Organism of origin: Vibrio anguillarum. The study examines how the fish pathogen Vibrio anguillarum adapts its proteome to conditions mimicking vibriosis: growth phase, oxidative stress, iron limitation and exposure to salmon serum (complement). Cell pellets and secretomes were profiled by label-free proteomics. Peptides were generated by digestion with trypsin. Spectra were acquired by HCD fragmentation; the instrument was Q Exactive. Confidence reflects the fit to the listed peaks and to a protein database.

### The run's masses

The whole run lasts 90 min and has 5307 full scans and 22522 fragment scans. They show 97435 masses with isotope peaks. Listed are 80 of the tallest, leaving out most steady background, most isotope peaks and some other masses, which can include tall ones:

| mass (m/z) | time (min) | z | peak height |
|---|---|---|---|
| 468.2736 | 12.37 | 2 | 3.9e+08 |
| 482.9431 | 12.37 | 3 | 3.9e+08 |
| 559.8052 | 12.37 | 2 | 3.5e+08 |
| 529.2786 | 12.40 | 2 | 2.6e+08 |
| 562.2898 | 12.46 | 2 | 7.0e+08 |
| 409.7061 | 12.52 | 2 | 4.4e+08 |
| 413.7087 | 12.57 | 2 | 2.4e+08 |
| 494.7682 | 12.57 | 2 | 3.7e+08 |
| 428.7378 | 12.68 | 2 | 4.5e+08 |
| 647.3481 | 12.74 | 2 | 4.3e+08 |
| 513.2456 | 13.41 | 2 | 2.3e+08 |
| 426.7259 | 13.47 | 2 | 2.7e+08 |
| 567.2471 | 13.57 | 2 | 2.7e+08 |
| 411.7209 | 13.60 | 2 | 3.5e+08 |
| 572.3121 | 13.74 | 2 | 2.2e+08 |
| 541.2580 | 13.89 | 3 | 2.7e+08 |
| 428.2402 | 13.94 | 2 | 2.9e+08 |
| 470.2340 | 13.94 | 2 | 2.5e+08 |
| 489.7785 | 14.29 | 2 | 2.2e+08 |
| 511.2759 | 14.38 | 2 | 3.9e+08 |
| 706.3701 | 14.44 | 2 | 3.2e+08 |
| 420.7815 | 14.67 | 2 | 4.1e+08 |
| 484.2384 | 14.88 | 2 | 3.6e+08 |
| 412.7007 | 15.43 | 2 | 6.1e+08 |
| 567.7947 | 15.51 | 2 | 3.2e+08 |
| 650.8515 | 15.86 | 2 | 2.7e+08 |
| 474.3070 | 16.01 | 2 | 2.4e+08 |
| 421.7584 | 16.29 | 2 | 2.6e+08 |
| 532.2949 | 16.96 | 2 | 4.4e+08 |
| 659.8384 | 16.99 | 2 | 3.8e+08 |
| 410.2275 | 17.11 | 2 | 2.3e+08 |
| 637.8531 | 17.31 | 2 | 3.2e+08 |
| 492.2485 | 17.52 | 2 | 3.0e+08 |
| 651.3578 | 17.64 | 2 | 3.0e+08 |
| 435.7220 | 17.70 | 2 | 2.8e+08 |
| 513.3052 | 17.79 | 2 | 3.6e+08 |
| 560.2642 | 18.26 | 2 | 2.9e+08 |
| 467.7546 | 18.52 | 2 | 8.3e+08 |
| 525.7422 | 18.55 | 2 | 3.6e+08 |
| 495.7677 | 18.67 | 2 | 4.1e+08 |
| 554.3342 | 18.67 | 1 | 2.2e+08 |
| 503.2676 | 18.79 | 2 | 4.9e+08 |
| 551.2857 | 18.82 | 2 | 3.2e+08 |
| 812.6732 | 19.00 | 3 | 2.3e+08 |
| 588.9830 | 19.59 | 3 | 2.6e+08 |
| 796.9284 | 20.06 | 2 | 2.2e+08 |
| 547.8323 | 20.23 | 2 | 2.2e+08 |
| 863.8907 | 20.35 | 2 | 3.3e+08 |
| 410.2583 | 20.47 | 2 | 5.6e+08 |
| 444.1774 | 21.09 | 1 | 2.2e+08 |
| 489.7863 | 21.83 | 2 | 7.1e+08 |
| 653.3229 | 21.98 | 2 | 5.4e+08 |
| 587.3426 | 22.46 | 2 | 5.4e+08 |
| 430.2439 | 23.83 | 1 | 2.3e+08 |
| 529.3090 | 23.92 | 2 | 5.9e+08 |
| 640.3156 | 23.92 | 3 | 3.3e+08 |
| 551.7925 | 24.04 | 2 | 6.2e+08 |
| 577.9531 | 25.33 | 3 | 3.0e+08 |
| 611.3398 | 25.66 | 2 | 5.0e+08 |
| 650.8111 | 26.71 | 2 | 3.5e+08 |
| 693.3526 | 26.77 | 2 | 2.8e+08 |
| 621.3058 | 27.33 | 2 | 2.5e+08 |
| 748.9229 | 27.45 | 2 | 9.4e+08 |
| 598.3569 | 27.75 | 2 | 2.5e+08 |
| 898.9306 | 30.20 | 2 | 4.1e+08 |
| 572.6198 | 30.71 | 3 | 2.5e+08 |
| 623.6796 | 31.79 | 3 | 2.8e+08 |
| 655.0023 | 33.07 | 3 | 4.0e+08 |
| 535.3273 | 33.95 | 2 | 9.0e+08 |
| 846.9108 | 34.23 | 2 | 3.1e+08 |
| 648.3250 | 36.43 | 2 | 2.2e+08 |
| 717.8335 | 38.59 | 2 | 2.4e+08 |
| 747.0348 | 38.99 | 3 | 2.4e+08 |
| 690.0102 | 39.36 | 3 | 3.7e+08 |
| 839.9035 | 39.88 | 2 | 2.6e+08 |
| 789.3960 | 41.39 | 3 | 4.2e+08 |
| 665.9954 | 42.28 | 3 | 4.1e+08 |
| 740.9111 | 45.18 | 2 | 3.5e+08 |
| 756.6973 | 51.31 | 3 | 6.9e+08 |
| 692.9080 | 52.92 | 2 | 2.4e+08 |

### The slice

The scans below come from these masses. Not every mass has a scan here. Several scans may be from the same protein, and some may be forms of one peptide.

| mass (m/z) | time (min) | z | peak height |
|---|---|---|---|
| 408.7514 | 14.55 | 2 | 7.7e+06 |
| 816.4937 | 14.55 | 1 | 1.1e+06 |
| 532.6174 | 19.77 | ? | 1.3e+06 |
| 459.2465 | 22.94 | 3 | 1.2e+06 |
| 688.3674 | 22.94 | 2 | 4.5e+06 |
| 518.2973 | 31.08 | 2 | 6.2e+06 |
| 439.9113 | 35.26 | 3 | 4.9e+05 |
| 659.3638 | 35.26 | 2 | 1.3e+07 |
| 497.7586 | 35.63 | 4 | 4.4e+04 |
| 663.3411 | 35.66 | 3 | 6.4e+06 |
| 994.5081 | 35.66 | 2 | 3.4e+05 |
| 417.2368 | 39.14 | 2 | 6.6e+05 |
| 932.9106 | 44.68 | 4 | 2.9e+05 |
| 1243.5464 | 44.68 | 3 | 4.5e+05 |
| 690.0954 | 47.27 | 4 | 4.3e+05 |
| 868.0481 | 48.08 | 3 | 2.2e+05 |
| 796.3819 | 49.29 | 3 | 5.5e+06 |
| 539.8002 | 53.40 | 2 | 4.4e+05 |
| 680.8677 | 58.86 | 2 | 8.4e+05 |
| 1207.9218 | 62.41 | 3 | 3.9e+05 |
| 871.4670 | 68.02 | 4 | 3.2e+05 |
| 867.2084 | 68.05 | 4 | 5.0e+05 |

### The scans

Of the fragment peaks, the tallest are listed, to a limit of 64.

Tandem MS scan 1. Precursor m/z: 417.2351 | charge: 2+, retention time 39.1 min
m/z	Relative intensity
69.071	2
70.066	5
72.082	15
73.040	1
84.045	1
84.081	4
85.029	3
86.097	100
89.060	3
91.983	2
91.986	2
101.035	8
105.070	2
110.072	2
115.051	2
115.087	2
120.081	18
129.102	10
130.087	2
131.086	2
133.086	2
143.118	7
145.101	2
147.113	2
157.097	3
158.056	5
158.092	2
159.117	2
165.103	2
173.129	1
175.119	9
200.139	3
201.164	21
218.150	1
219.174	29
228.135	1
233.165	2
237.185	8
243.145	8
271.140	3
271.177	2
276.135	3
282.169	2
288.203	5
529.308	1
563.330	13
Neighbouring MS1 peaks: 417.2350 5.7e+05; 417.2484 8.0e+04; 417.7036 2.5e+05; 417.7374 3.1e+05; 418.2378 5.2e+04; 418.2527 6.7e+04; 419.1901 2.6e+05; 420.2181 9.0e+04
Labelled peaks:
y1 +R	175.119
y2 +L	288.203
y4 +FQ	563.330
y4++	282.169
b1 +[Carbamyl]-G	101.035
b2 +G	158.056
b3 +I	271.140
y1-NH3	158.092
y2-NH3	271.177
a1	73.040
a3	243.145
internal-FQ	276.135
imm. Q-NH3	84.045
imm. L/I	86.097
imm. F	120.081
Likeliest peptide: [Carbamyl]-GGIFQLR
Confidence in the match: very likely, 85%
From: Phosphoribosylformylglycinamidine synthase (purL, A0AAW4AUM6)

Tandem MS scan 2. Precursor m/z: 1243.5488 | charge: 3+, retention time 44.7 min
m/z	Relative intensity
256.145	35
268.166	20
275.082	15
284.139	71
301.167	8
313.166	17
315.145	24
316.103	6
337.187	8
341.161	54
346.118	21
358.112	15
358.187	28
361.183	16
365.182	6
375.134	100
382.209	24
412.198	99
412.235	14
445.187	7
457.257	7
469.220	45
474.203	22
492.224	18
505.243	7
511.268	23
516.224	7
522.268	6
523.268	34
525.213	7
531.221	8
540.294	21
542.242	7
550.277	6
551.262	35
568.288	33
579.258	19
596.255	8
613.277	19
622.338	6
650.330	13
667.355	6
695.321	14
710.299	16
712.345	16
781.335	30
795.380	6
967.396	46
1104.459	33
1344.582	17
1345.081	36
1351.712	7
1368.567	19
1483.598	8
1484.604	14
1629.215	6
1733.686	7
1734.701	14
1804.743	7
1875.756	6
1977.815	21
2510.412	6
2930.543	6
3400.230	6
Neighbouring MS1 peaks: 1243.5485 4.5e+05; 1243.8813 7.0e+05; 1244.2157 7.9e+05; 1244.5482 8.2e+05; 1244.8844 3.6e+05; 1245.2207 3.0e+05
Labelled peaks:
y3 +GER	361.183
y4 +M	492.224
y5 +S	579.258
y6 +M	710.299
y7 +A	781.335
y9 +GE	967.396
y10 +H	1104.459
y12 +TY	1368.567
y13 +D	1483.598
y15 +SY	1733.686
y16 +A	1804.743
y17 +A	1875.756
y25++	1344.582
b3 +DQM	375.134
b4 +V	474.203
b5 +G	531.221
internal-PVA	268.166
internal-GPW	341.161
internal-ANC[Carbamidomethyl]	346.118
internal-PVAN	382.209
internal-PWQ	412.198
internal-VANC[Carbamidomethyl]	445.187
internal-GPWQ	469.220
internal-PWQV	511.268
internal-PVANC[Carbamidomethyl]	542.242
internal-PVANC[Carbamidomethyl]A	613.277
y25++ 13C	1345.081
Likeliest peptide: DQMVGPWQVPVANC[Carbamidomethyl]AVTAASYDTYHGEAMSMGER
Confidence in the match: very likely, 90%
From: Phosphoribosylformylglycinamidine synthase (purL, A0AAW4AUM6)

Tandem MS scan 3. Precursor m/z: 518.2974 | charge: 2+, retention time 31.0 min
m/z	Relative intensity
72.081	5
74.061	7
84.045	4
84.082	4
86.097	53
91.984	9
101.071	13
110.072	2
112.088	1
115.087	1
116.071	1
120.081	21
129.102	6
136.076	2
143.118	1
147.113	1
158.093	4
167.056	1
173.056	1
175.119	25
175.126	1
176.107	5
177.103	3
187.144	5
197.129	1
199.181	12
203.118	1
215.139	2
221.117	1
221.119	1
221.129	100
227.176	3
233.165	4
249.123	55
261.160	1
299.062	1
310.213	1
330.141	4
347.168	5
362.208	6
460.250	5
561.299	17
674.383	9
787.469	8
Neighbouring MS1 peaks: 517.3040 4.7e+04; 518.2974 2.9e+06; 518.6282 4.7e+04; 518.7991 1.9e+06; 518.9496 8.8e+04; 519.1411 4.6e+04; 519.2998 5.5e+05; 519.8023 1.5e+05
Labelled peaks:
y1 +R	175.119
y3 +GD	347.168
y4 +I	460.250
y5 +T	561.299
y6 +I	674.383
y7 +L	787.469
b2 +TF	249.123
b3 +L	362.208
y1-NH3	158.093
y3-NH3	330.141
a1	74.061
a2	221.129
internal-GD	173.056
internal-IT-CO	187.144
internal-IT-H2O	197.129
internal-LI-CO	199.181
internal-IT	215.139
internal-LI	227.176
internal-FL-CO	233.165
internal-FL	261.160
imm. L/I	86.097
imm. R-NH3	112.088
imm. F	120.081
Likeliest peptide: TFLITIGDR
Confidence in the match: near certain, 99%
From: Phosphoribosylformylglycinamidine synthase (purL, A0AAW4AUM6)

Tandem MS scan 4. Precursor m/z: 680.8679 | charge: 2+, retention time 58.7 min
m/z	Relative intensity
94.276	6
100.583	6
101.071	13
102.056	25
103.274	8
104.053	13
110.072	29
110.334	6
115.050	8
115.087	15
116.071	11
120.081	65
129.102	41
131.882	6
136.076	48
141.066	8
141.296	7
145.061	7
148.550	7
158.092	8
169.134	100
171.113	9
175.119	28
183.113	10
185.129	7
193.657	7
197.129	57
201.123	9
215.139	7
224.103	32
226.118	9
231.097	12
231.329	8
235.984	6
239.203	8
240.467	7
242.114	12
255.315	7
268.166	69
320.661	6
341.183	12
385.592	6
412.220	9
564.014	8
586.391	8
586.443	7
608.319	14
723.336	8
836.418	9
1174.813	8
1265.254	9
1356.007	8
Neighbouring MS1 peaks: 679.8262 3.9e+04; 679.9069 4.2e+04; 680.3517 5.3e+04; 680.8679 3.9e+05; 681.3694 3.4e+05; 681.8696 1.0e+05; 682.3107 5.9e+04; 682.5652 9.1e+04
Labelled peaks:
y1 +R	175.119
y6	608.319
y7 +D	723.336
b1 +[Carbamyl]-T	145.061
b2 +P	242.114
b3 +V	341.183
b4 +A	412.220
y1-NH3	158.092
b2-H2O	224.103
internal-PVA	268.166
imm. F	120.081
Likeliest peptide: [Carbamyl]-TPVALLDFGASAR
Confidence in the match: very likely, 90%
From: Phosphoribosylformylglycinamidine synthase (purL, A0AAW4AUM6)

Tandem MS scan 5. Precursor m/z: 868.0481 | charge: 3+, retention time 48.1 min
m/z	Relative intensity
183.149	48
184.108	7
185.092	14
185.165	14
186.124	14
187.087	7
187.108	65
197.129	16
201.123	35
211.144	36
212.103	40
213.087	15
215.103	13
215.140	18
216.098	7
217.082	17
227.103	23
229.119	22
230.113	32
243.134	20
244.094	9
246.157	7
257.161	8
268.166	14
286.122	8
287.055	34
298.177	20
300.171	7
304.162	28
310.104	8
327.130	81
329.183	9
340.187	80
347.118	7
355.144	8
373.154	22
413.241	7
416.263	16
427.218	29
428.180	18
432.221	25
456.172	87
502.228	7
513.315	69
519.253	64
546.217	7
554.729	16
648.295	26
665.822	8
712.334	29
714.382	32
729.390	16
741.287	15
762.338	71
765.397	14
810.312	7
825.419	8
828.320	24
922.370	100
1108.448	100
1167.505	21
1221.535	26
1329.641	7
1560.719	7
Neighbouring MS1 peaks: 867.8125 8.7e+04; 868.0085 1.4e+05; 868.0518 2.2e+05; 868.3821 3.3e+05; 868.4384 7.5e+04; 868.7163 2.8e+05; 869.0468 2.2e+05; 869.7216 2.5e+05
Labelled peaks:
y2 +ER	304.162
y3 +Q	432.221
y4 +S	519.253
y5 +E	648.295
y6 +N	762.338
y7 +C[Carbamidomethyl]	922.370
y8 +W	1108.448
y8++	554.729
y9 +I	1221.535
y12 +PLE	1560.719
b2 +DV	215.103
y4-NH3	502.228
y8-NH3++	546.217
a2	187.108
internal-PGM	286.122
internal-SPL	298.177
internal-PND	327.130
internal-PLE	340.187
internal-PGMS	373.154
internal-SPLE	427.218
internal-PNDE	456.172
Likeliest peptide: DVPNDEPGMSPLEIWC[Carbamidomethyl]NESQER
Confidence in the match: very likely, 90%
From: Phosphoribosylformylglycinamidine synthase (purL, A0AAW4AUM6)

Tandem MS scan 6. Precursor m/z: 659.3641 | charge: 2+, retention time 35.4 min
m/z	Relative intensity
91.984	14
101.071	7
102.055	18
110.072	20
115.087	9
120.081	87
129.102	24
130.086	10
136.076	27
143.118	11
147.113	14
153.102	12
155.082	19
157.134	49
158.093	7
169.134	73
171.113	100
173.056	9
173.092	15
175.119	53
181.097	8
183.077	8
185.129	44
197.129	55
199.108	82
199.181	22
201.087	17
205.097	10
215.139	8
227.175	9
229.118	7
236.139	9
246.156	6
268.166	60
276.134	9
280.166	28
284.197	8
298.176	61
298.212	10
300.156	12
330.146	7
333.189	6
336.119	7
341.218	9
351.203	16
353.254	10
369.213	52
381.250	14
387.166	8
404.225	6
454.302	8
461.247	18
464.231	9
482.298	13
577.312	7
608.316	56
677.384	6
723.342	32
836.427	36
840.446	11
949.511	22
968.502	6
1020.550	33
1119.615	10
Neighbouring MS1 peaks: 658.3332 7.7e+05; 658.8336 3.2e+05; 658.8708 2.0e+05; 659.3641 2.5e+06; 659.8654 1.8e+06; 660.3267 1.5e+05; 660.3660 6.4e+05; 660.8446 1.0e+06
Relative to scan 4, this peptide measures about 43.01 Da lighter. Shared peaks include that scan's y1, y6 and y7. Shifted by that mass: that scan's b2 to 199.108, b3 to 298.176, b4 to 369.213.
Labelled peaks:
y1 +R	175.119
y2 +A	246.156
y3 +S	333.189
y4 +A	404.225
y5 +G	461.247
y6 +F	608.316
y7 +D	723.342
y8 +L	836.427
y9 +L	949.511
y10 +A	1020.550
y11 +V	1119.615
b2 +TP	199.108
b3 +V	298.176
b4 +A	369.213
b5 +L	482.298
y1-NH3	158.093
b2-H2O	181.097
b3-H2O	280.166
b4-H2O	351.203
a2	171.113
a4	341.218
a5	454.302
internal-AL-CO	157.134
internal-PV-CO	169.134
internal-AL	185.129
internal-PV	197.129
internal-LL-CO	199.181
internal-FG	205.097
internal-LL	227.175
internal-LD	229.118
internal-PVA	268.166
internal-FGA	276.134
internal-VAL	284.197
internal-ALL	298.212
internal-PVAL	381.250
imm. F	120.081
Likeliest peptide: TPVALLDFGASAR
Confidence in the match: near certain, 99%
From: Phosphoribosylformylglycinamidine synthase (purL, A0AAW4AUM6)

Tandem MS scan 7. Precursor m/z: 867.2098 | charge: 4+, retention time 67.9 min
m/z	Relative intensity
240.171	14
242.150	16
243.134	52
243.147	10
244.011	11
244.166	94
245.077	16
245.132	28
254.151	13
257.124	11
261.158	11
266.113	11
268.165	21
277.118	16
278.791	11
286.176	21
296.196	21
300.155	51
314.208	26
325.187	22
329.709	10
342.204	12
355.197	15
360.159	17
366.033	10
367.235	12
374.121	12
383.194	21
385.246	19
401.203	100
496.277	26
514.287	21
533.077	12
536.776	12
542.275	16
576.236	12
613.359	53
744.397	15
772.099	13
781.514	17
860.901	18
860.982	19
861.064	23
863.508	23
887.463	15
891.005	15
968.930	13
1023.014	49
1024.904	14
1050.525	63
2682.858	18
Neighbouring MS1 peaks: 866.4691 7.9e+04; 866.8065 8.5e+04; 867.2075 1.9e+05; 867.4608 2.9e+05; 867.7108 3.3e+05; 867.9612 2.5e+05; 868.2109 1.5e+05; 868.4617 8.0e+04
Labelled peaks:
y3++ +YFR	243.134
y4 +G	542.275
y19++	1050.525
b3 +IVT	314.208
b4 +A	385.246
b6 +LD	613.359
b3-H2O	296.196
b4-H2O	367.235
internal-GGAA	257.124
internal-GPL	268.165
internal-TAL	286.176
internal-ALD	300.155
internal-PNL	325.187
internal-LDI	342.204
internal-DIM	360.159
internal-TALD	401.203
Likeliest peptide: IVTALDIMLEGPLGGAAFNNEFGRPNLLGYFR
Confidence in the match: toss-up, 60%
From: Phosphoribosylformylglycinamidine synthase (purL, A0AAW4AUM6), if the peptide is right

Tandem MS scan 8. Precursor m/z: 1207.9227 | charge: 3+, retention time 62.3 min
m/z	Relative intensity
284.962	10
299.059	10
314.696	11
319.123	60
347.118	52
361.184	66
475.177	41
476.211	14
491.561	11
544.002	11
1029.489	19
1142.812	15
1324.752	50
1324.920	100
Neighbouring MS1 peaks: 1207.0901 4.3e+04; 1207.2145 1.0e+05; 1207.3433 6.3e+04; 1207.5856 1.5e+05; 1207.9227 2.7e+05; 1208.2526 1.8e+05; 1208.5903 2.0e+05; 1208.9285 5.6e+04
Labelled peaks:
y3 +GER	361.184
y4 +D	476.211
y9	1029.489
b2 +C[Carbamidomethyl]W	347.118
b3 +Q	475.177
a2	319.123
Likeliest peptide: C[Carbamidomethyl]WQLGEANPIAFIHDVGAGGISNALPELVDDGER with an M+1 precursor
Confidence in the match: toss-up, 50%
From: Phosphoribosylformylglycinamidine synthase (purL, A0AAW4AUM6), if the peptide is right

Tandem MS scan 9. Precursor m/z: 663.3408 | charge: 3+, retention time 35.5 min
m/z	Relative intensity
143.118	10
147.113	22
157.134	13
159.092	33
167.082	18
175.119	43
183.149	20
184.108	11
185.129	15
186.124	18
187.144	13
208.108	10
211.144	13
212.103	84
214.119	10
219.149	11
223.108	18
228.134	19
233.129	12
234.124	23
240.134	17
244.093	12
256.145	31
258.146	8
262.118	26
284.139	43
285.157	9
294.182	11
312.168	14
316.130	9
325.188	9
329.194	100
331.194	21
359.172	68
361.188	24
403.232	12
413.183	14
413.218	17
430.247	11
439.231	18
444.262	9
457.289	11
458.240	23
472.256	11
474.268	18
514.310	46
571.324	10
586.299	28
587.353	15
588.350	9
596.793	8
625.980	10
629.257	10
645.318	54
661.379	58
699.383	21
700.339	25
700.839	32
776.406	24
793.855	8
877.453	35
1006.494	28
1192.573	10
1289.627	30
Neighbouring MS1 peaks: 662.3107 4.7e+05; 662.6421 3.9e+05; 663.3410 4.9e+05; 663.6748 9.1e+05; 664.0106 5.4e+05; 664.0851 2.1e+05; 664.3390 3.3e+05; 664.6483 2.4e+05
Labelled peaks:
y1 +R	175.119
y3 +PG	329.194
y4 +K	457.289
y5 +G	514.310
y6 +F	661.379
y6++	331.194
y7 +D	776.406
y8 +T	877.453
y8++	439.231
y9 +E	1006.494
y10 +W	1192.573
y10++	596.793
y11 +P	1289.627
y11++	645.318
b2 +IP	211.144
b3 +N	325.188
b4 +F	472.256
b5 +V	571.324
b6 +Q	699.383
y3-NH3	312.168
y12-H2O++	700.339
y12-NH3++	700.839
a2	183.149
a4	444.262
internal-PN-CO	184.108
internal-GK	186.124
internal-PN	212.103
internal-VQ	228.134
internal-NF-CO	234.124
internal-PW-CO	256.145
internal-NF	262.118
internal-PW	284.139
internal-WE	316.130
internal-PNF	359.172
internal-NFV	361.188
internal-PWE	413.183
internal-FGKP	430.247
internal-PNFV	458.240
internal-PNFVQ	586.299
internal-PWETD	629.257
imm. W	159.092
Likeliest peptide: IPNFVQPWETDFGKPGR
Confidence in the match: near certain, 99%
From: Phosphoribosylformylglycinamidine synthase (purL, A0AAW4AUM6)

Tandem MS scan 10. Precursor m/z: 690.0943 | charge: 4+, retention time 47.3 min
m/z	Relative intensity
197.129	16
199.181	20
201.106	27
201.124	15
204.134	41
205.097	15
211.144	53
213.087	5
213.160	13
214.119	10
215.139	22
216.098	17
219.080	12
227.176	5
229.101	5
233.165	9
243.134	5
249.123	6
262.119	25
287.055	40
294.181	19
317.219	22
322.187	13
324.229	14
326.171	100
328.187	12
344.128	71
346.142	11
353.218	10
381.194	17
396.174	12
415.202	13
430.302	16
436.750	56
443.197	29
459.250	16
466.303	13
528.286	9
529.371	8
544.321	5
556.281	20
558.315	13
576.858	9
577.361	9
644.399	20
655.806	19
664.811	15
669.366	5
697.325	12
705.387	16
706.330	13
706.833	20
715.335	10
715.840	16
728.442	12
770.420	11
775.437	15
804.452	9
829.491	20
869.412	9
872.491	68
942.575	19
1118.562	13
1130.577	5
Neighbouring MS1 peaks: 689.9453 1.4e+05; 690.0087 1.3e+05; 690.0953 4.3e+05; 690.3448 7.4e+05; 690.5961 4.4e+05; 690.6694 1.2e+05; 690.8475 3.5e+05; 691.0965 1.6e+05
Labelled peaks:
y2 +GK	204.134
y3 +L	317.219
y4 +L	430.302
y5 +V	529.371
y6 +D	644.399
y7 +M	775.437
y8 +P	872.491
y8++	436.750
y10 +DM	1118.562
b2 +EL	243.134
b11++	664.811
b12++ +T	715.335
b3-H2O	353.218
b4-H2O	466.303
b11-H2O++	655.806
b12-H2O++	706.330
a2	215.139
internal-PID	326.171
internal-DVL	328.187
internal-DMP	344.128
internal-MDV	346.142
internal-PMDV	443.197
internal-PMDVL	556.281
internal-PMDVLL	669.366
b12-H2O++ 13C	706.833
b12++ 13C	715.840
Likeliest peptide: ELKLEDSHFDNTPIDMPMDVLLGK
Confidence in the match: very likely, 90%
From: Phosphoribosylformylglycinamidine synthase (purL, A0AAW4AUM6)

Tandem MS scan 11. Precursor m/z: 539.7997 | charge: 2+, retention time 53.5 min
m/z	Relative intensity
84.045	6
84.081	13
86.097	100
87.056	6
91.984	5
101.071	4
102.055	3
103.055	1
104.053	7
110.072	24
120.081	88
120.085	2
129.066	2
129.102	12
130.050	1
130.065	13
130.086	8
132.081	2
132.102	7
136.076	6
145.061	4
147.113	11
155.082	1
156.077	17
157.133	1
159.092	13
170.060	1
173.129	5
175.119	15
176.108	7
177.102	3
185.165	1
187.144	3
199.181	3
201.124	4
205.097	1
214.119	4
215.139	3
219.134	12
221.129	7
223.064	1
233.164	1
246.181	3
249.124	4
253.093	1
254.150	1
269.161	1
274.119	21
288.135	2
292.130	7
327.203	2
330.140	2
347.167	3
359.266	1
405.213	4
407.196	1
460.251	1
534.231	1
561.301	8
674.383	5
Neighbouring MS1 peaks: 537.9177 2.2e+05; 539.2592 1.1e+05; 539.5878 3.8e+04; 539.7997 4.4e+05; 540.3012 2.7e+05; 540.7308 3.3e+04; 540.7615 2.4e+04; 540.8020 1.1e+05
Compared with scan 3, this peptide measures about 43.00 Da heavier. Recurring here: scan 3's y1, y3, y4, y5 and y6. Moved by the same mass: scan 3's b2 to 292.130, b3 to 405.213.
Labelled peaks:
y1 +R	175.119
y3 +GD	347.167
y4 +I	460.251
y5 +T	561.301
y6 +I	674.383
b1 +[Carbamyl]-T	145.061
b2 +F	292.130
b3 +L	405.213
y3-NH3	330.140
b2-H2O	274.119
internal-IT-CO	187.144
internal-IT	215.139
imm. L/I	86.097
imm. F	120.081
Likeliest peptide: [Carbamyl]-TFLITIGDR
Confidence in the match: very likely, 90%
From: Phosphoribosylformylglycinamidine synthase (purL, A0AAW4AUM6)

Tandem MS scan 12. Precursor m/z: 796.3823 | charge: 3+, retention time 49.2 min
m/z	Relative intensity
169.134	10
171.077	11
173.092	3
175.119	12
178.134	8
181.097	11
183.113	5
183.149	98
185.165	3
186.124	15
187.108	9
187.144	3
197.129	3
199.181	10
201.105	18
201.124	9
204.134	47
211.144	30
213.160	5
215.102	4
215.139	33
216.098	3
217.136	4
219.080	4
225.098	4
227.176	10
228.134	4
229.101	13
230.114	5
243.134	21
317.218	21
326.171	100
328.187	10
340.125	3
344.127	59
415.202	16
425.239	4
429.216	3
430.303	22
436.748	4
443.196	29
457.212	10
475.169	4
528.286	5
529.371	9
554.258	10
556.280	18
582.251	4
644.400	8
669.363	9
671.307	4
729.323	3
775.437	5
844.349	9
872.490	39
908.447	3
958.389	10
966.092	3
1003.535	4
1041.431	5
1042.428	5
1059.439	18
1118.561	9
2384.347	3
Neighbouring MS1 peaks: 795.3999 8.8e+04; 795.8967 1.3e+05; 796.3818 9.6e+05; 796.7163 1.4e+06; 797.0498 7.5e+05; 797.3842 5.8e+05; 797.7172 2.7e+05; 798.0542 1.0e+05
Against scan 10, this peptide measures about 370.22 Da lighter. The peaks in common include scan 10's y3, y4, y5, y6, y7, y8, y8++ and y10.
Labelled peaks:
y2 +GK	204.134
y3 +L	317.218
y4 +L	430.303
y5 +V	529.371
y6 +D	644.400
y7 +M	775.437
y8 +P	872.490
y8++	436.748
y9 +M	1003.535
y10 +D	1118.561
b2 +LE	243.134
b5 +DSH	582.251
b6 +F	729.323
b7 +D	844.349
b8 +N	958.389
b9 +T	1059.439
y2-H2O	186.124
y2-NH3	187.108
b9-H2O	1041.431
a2	215.139
a5	554.258
internal-PID	326.171
internal-DVL	328.187
internal-DSH	340.125
internal-DMP	344.127
internal-PMDV	443.196
internal-PIDM	457.212
internal-DMPM	475.169
internal-PMDVL	556.280
internal-PMDVLL	669.363
b9-H2O 13C	1042.428
Likeliest peptide: LEDSHFDNTPIDMPMDVLLGK
Confidence in the match: near certain, 99%
From: Phosphoribosylformylglycinamidine synthase (purL, A0AAW4AUM6)

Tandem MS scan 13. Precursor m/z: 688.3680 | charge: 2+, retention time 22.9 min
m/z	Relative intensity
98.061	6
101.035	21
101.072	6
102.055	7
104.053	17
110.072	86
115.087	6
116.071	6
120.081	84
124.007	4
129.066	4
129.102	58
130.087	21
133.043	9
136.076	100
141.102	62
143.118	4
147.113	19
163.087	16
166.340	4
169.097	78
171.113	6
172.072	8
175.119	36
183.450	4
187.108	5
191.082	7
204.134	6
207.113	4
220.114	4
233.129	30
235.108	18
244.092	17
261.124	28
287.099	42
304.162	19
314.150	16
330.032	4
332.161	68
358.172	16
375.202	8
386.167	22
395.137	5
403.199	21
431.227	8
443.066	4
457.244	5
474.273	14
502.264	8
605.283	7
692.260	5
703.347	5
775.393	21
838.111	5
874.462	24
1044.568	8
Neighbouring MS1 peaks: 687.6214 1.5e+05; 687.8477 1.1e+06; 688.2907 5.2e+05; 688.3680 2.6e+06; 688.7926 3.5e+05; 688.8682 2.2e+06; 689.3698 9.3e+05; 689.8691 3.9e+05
Labelled peaks:
y1 +R	175.119
y2 +E	304.162
y5 +ATE	605.283
y7 +GI	775.393
y8 +V	874.462
y10 +AV	1044.568
b2 +AP	169.097
b3 +Y	332.161
b4 +A	403.199
b5 +V	502.264
b3-H2O	314.150
a2	141.102
a4	375.202
a5	474.273
internal-AV-CO	143.118
internal-AV	171.113
internal-YA-CO	207.113
internal-PY-CO	233.129
internal-YA	235.108
internal-PY	261.124
internal-PYAV	431.227
imm. E	102.055
imm. Y	136.076
Likeliest peptide: APYAVVGIATEER
Confidence in the match: near certain, 99%
From: Phosphoribosylformylglycinamidine synthase (purL, A0AAW4AUM6)

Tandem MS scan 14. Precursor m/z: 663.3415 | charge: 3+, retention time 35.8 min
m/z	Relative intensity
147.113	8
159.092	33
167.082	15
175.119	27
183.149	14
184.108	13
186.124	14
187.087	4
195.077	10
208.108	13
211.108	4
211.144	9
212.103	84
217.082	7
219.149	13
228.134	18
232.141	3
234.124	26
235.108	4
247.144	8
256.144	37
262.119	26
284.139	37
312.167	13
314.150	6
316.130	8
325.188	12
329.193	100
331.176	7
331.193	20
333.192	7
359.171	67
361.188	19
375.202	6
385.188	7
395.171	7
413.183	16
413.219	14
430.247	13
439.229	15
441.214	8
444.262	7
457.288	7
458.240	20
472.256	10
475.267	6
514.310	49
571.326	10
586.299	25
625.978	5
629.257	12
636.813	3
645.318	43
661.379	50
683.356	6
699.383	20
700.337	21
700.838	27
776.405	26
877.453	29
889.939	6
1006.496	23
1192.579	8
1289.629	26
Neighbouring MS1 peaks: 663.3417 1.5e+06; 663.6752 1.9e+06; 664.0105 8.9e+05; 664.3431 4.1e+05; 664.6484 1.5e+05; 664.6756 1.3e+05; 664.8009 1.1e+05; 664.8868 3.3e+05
Same precursor as scan 9 and at about the same time. Recurring here: that scan's y6++, y7, y8, y8++, y9, y10, y11 and y11++.
Labelled peaks:
y1 +R	175.119
y2 +G	232.141
y3 +P	329.193
y4 +K	457.288
y5 +G	514.310
y6 +F	661.379
y6++	331.193
y7 +D	776.405
y8 +T	877.453
y8++	439.229
y9 +E	1006.496
y10 +W	1192.579
y11 +P	1289.629
y11++	645.318
b2 +IP	211.144
b3 +N	325.188
b4 +F	472.256
b5 +V	571.326
b6 +Q	699.383
y3-NH3	312.167
y12-H2O++	700.337
y12-NH3++	700.838
a2	183.149
a4	444.262
internal-PN-CO	184.108
internal-GK	186.124
internal-PN	212.103
internal-TD	217.082
internal-FV-CO	219.149
internal-VQ	228.134
internal-NF-CO	234.124
internal-FV	247.144
internal-PW-CO	256.144
internal-NF	262.119
internal-PW	284.139
internal-WE	316.130
internal-FGK	333.192
internal-PNF	359.171
internal-NFV	361.188
internal-FVQ	375.202
internal-PWE-H2O	395.171
internal-PWE	413.183
internal-FGKP	430.247
internal-PNFV	458.240
internal-PNFVQ	586.299
internal-PWETD	629.257
internal-PNFVQP	683.356
imm. W	159.092
Likeliest peptide: IPNFVQPWETDFGKPGR
Confidence in the match: near certain, 99%
From: Phosphoribosylformylglycinamidine synthase (purL, A0AAW4AUM6)

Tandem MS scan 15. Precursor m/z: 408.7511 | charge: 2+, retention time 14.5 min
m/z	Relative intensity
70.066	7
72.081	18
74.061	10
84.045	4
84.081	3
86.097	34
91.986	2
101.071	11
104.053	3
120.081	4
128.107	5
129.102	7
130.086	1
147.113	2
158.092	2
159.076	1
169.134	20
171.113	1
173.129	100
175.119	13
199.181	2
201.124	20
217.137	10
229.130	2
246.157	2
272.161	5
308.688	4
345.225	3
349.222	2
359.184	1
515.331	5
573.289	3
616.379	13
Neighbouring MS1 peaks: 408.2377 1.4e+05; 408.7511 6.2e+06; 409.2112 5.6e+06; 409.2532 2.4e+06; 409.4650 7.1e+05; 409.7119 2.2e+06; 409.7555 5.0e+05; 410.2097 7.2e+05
Labelled peaks:
y1 +R	175.119
y2 +A	246.157
y3 +V	345.225
y5 +GL	515.331
y6 +T	616.379
b2 +TV	201.124
y1-NH3	158.092
y2-NH3	229.130
y7-H2O++	349.222
a1	74.061
a2	173.129
internal-TG	159.076
internal-GL	171.113
internal-TGL	272.161
imm. V	72.081
imm. L/I	86.097
Likeliest peptide: TVTGLVAR
Confidence in the match: near certain, 99%
From: Phosphoribosylformylglycinamidine synthase (purL, A0AAW4AUM6)

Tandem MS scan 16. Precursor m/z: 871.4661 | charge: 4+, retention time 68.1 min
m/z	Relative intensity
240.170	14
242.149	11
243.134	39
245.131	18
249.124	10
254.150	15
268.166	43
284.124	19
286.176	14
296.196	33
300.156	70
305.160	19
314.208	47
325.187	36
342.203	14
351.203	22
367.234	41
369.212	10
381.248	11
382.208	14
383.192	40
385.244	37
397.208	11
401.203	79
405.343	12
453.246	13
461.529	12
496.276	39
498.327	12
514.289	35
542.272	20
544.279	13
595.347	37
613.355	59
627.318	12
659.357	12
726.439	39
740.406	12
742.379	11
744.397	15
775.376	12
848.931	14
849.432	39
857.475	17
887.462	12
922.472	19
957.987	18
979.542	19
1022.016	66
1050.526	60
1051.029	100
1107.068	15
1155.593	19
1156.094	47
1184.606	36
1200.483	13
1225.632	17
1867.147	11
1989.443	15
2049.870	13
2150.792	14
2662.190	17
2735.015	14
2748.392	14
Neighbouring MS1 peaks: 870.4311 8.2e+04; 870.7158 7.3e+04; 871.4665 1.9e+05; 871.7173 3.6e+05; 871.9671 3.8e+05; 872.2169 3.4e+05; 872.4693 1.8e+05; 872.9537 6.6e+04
Labelled peaks:
y4	542.272
y8	979.542
y14++	848.931
y15++ +F	922.472
y16++ +A	957.987
y18++ +GA	1022.016
y19++ +G	1050.526
y20++ +L	1107.068
y21++ +P	1155.593
b3 +IVT	314.208
b4 +A	385.244
b5 +L	498.327
b6 +D	613.355
b7 +I	726.439
y2-NH3	305.160
b3-H2O	296.196
b4-H2O	367.234
b6-H2O	595.347
internal-GPL	268.166
internal-EGP	284.124
internal-TAL	286.176
internal-ALD	300.156
internal-PNL	325.187
internal-LDI	342.203
internal-LEGP	397.208
internal-TALD	401.203
y14++ 13C	849.432
y19++ 13C	1051.029
y21++ 13C	1156.094
Likeliest peptide: IVTALDIM[Oxidation]LEGPLGGAAFNNEFGRPNLLGYFR with an M+1 precursor
Confidence in the match: very likely, 90%
From: Phosphoribosylformylglycinamidine synthase (purL, A0AAW4AUM6)

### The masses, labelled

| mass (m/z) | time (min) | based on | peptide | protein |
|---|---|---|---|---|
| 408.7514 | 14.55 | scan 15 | TVTGLVAR | purL |
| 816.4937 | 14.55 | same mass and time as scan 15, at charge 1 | TVTGLVAR | purL |
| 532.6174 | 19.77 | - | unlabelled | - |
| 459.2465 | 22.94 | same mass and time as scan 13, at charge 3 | APYAVVGIATEER | purL |
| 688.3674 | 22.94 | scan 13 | APYAVVGIATEER | purL |
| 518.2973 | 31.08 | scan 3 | TFLITIGDR | purL |
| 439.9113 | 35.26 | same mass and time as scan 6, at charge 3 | TPVALLDFGASAR | purL |
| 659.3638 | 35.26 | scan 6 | TPVALLDFGASAR | purL |
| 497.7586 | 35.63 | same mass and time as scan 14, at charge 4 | IPNFVQPWETDFGKPGR | purL |
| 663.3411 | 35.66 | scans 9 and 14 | IPNFVQPWETDFGKPGR | purL |
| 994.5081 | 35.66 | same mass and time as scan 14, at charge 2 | IPNFVQPWETDFGKPGR | purL |
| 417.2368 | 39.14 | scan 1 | [Carbamyl]-GGIFQLR | purL |
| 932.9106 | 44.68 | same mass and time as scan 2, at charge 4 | DQMVGPWQVPVANC[Carbamidomethyl]AVTAASYDTYHGEAMSMGER | purL |
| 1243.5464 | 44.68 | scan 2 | DQMVGPWQVPVANC[Carbamidomethyl]AVTAASYDTYHGEAMSMGER | purL |
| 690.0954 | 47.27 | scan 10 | ELKLEDSHFDNTPIDMPMDVLLGK | purL |
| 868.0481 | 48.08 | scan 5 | DVPNDEPGMSPLEIWC[Carbamidomethyl]NESQER | purL |
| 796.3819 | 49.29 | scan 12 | LEDSHFDNTPIDMPMDVLLGK | purL |
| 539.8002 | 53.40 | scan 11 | [Carbamyl]-TFLITIGDR | purL |
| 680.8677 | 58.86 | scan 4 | [Carbamyl]-TPVALLDFGASAR | purL |
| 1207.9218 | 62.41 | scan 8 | C[Carbamidomethyl]WQLGEANPIAFIHDVGAGGISNALPELVDDGER with an M+1 precursor (uncertain) | purL, if the peptide is right |
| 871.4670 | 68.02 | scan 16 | IVTALDIM[Oxidation]LEGPLGGAAFNNEFGRPNLLGYFR with an M+1 precursor | purL |
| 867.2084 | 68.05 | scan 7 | IVTALDIMLEGPLGGAAFNNEFGRPNLLGYFR (uncertain) | purL, if the peptide is right |

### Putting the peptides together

- Scans 1, 2, 3, 4, 5, 6, 9, 10, 11, 12, 13, 14, 15 and 16: 11 peptides of Phosphoribosylformylglycinamidine synthase (purL, A0AAW4AUM6). These scans cover residues 343-391, 523-551, 573-609 and 651-714 of its 1298 residues. Scans 7 and 8 may belong here too.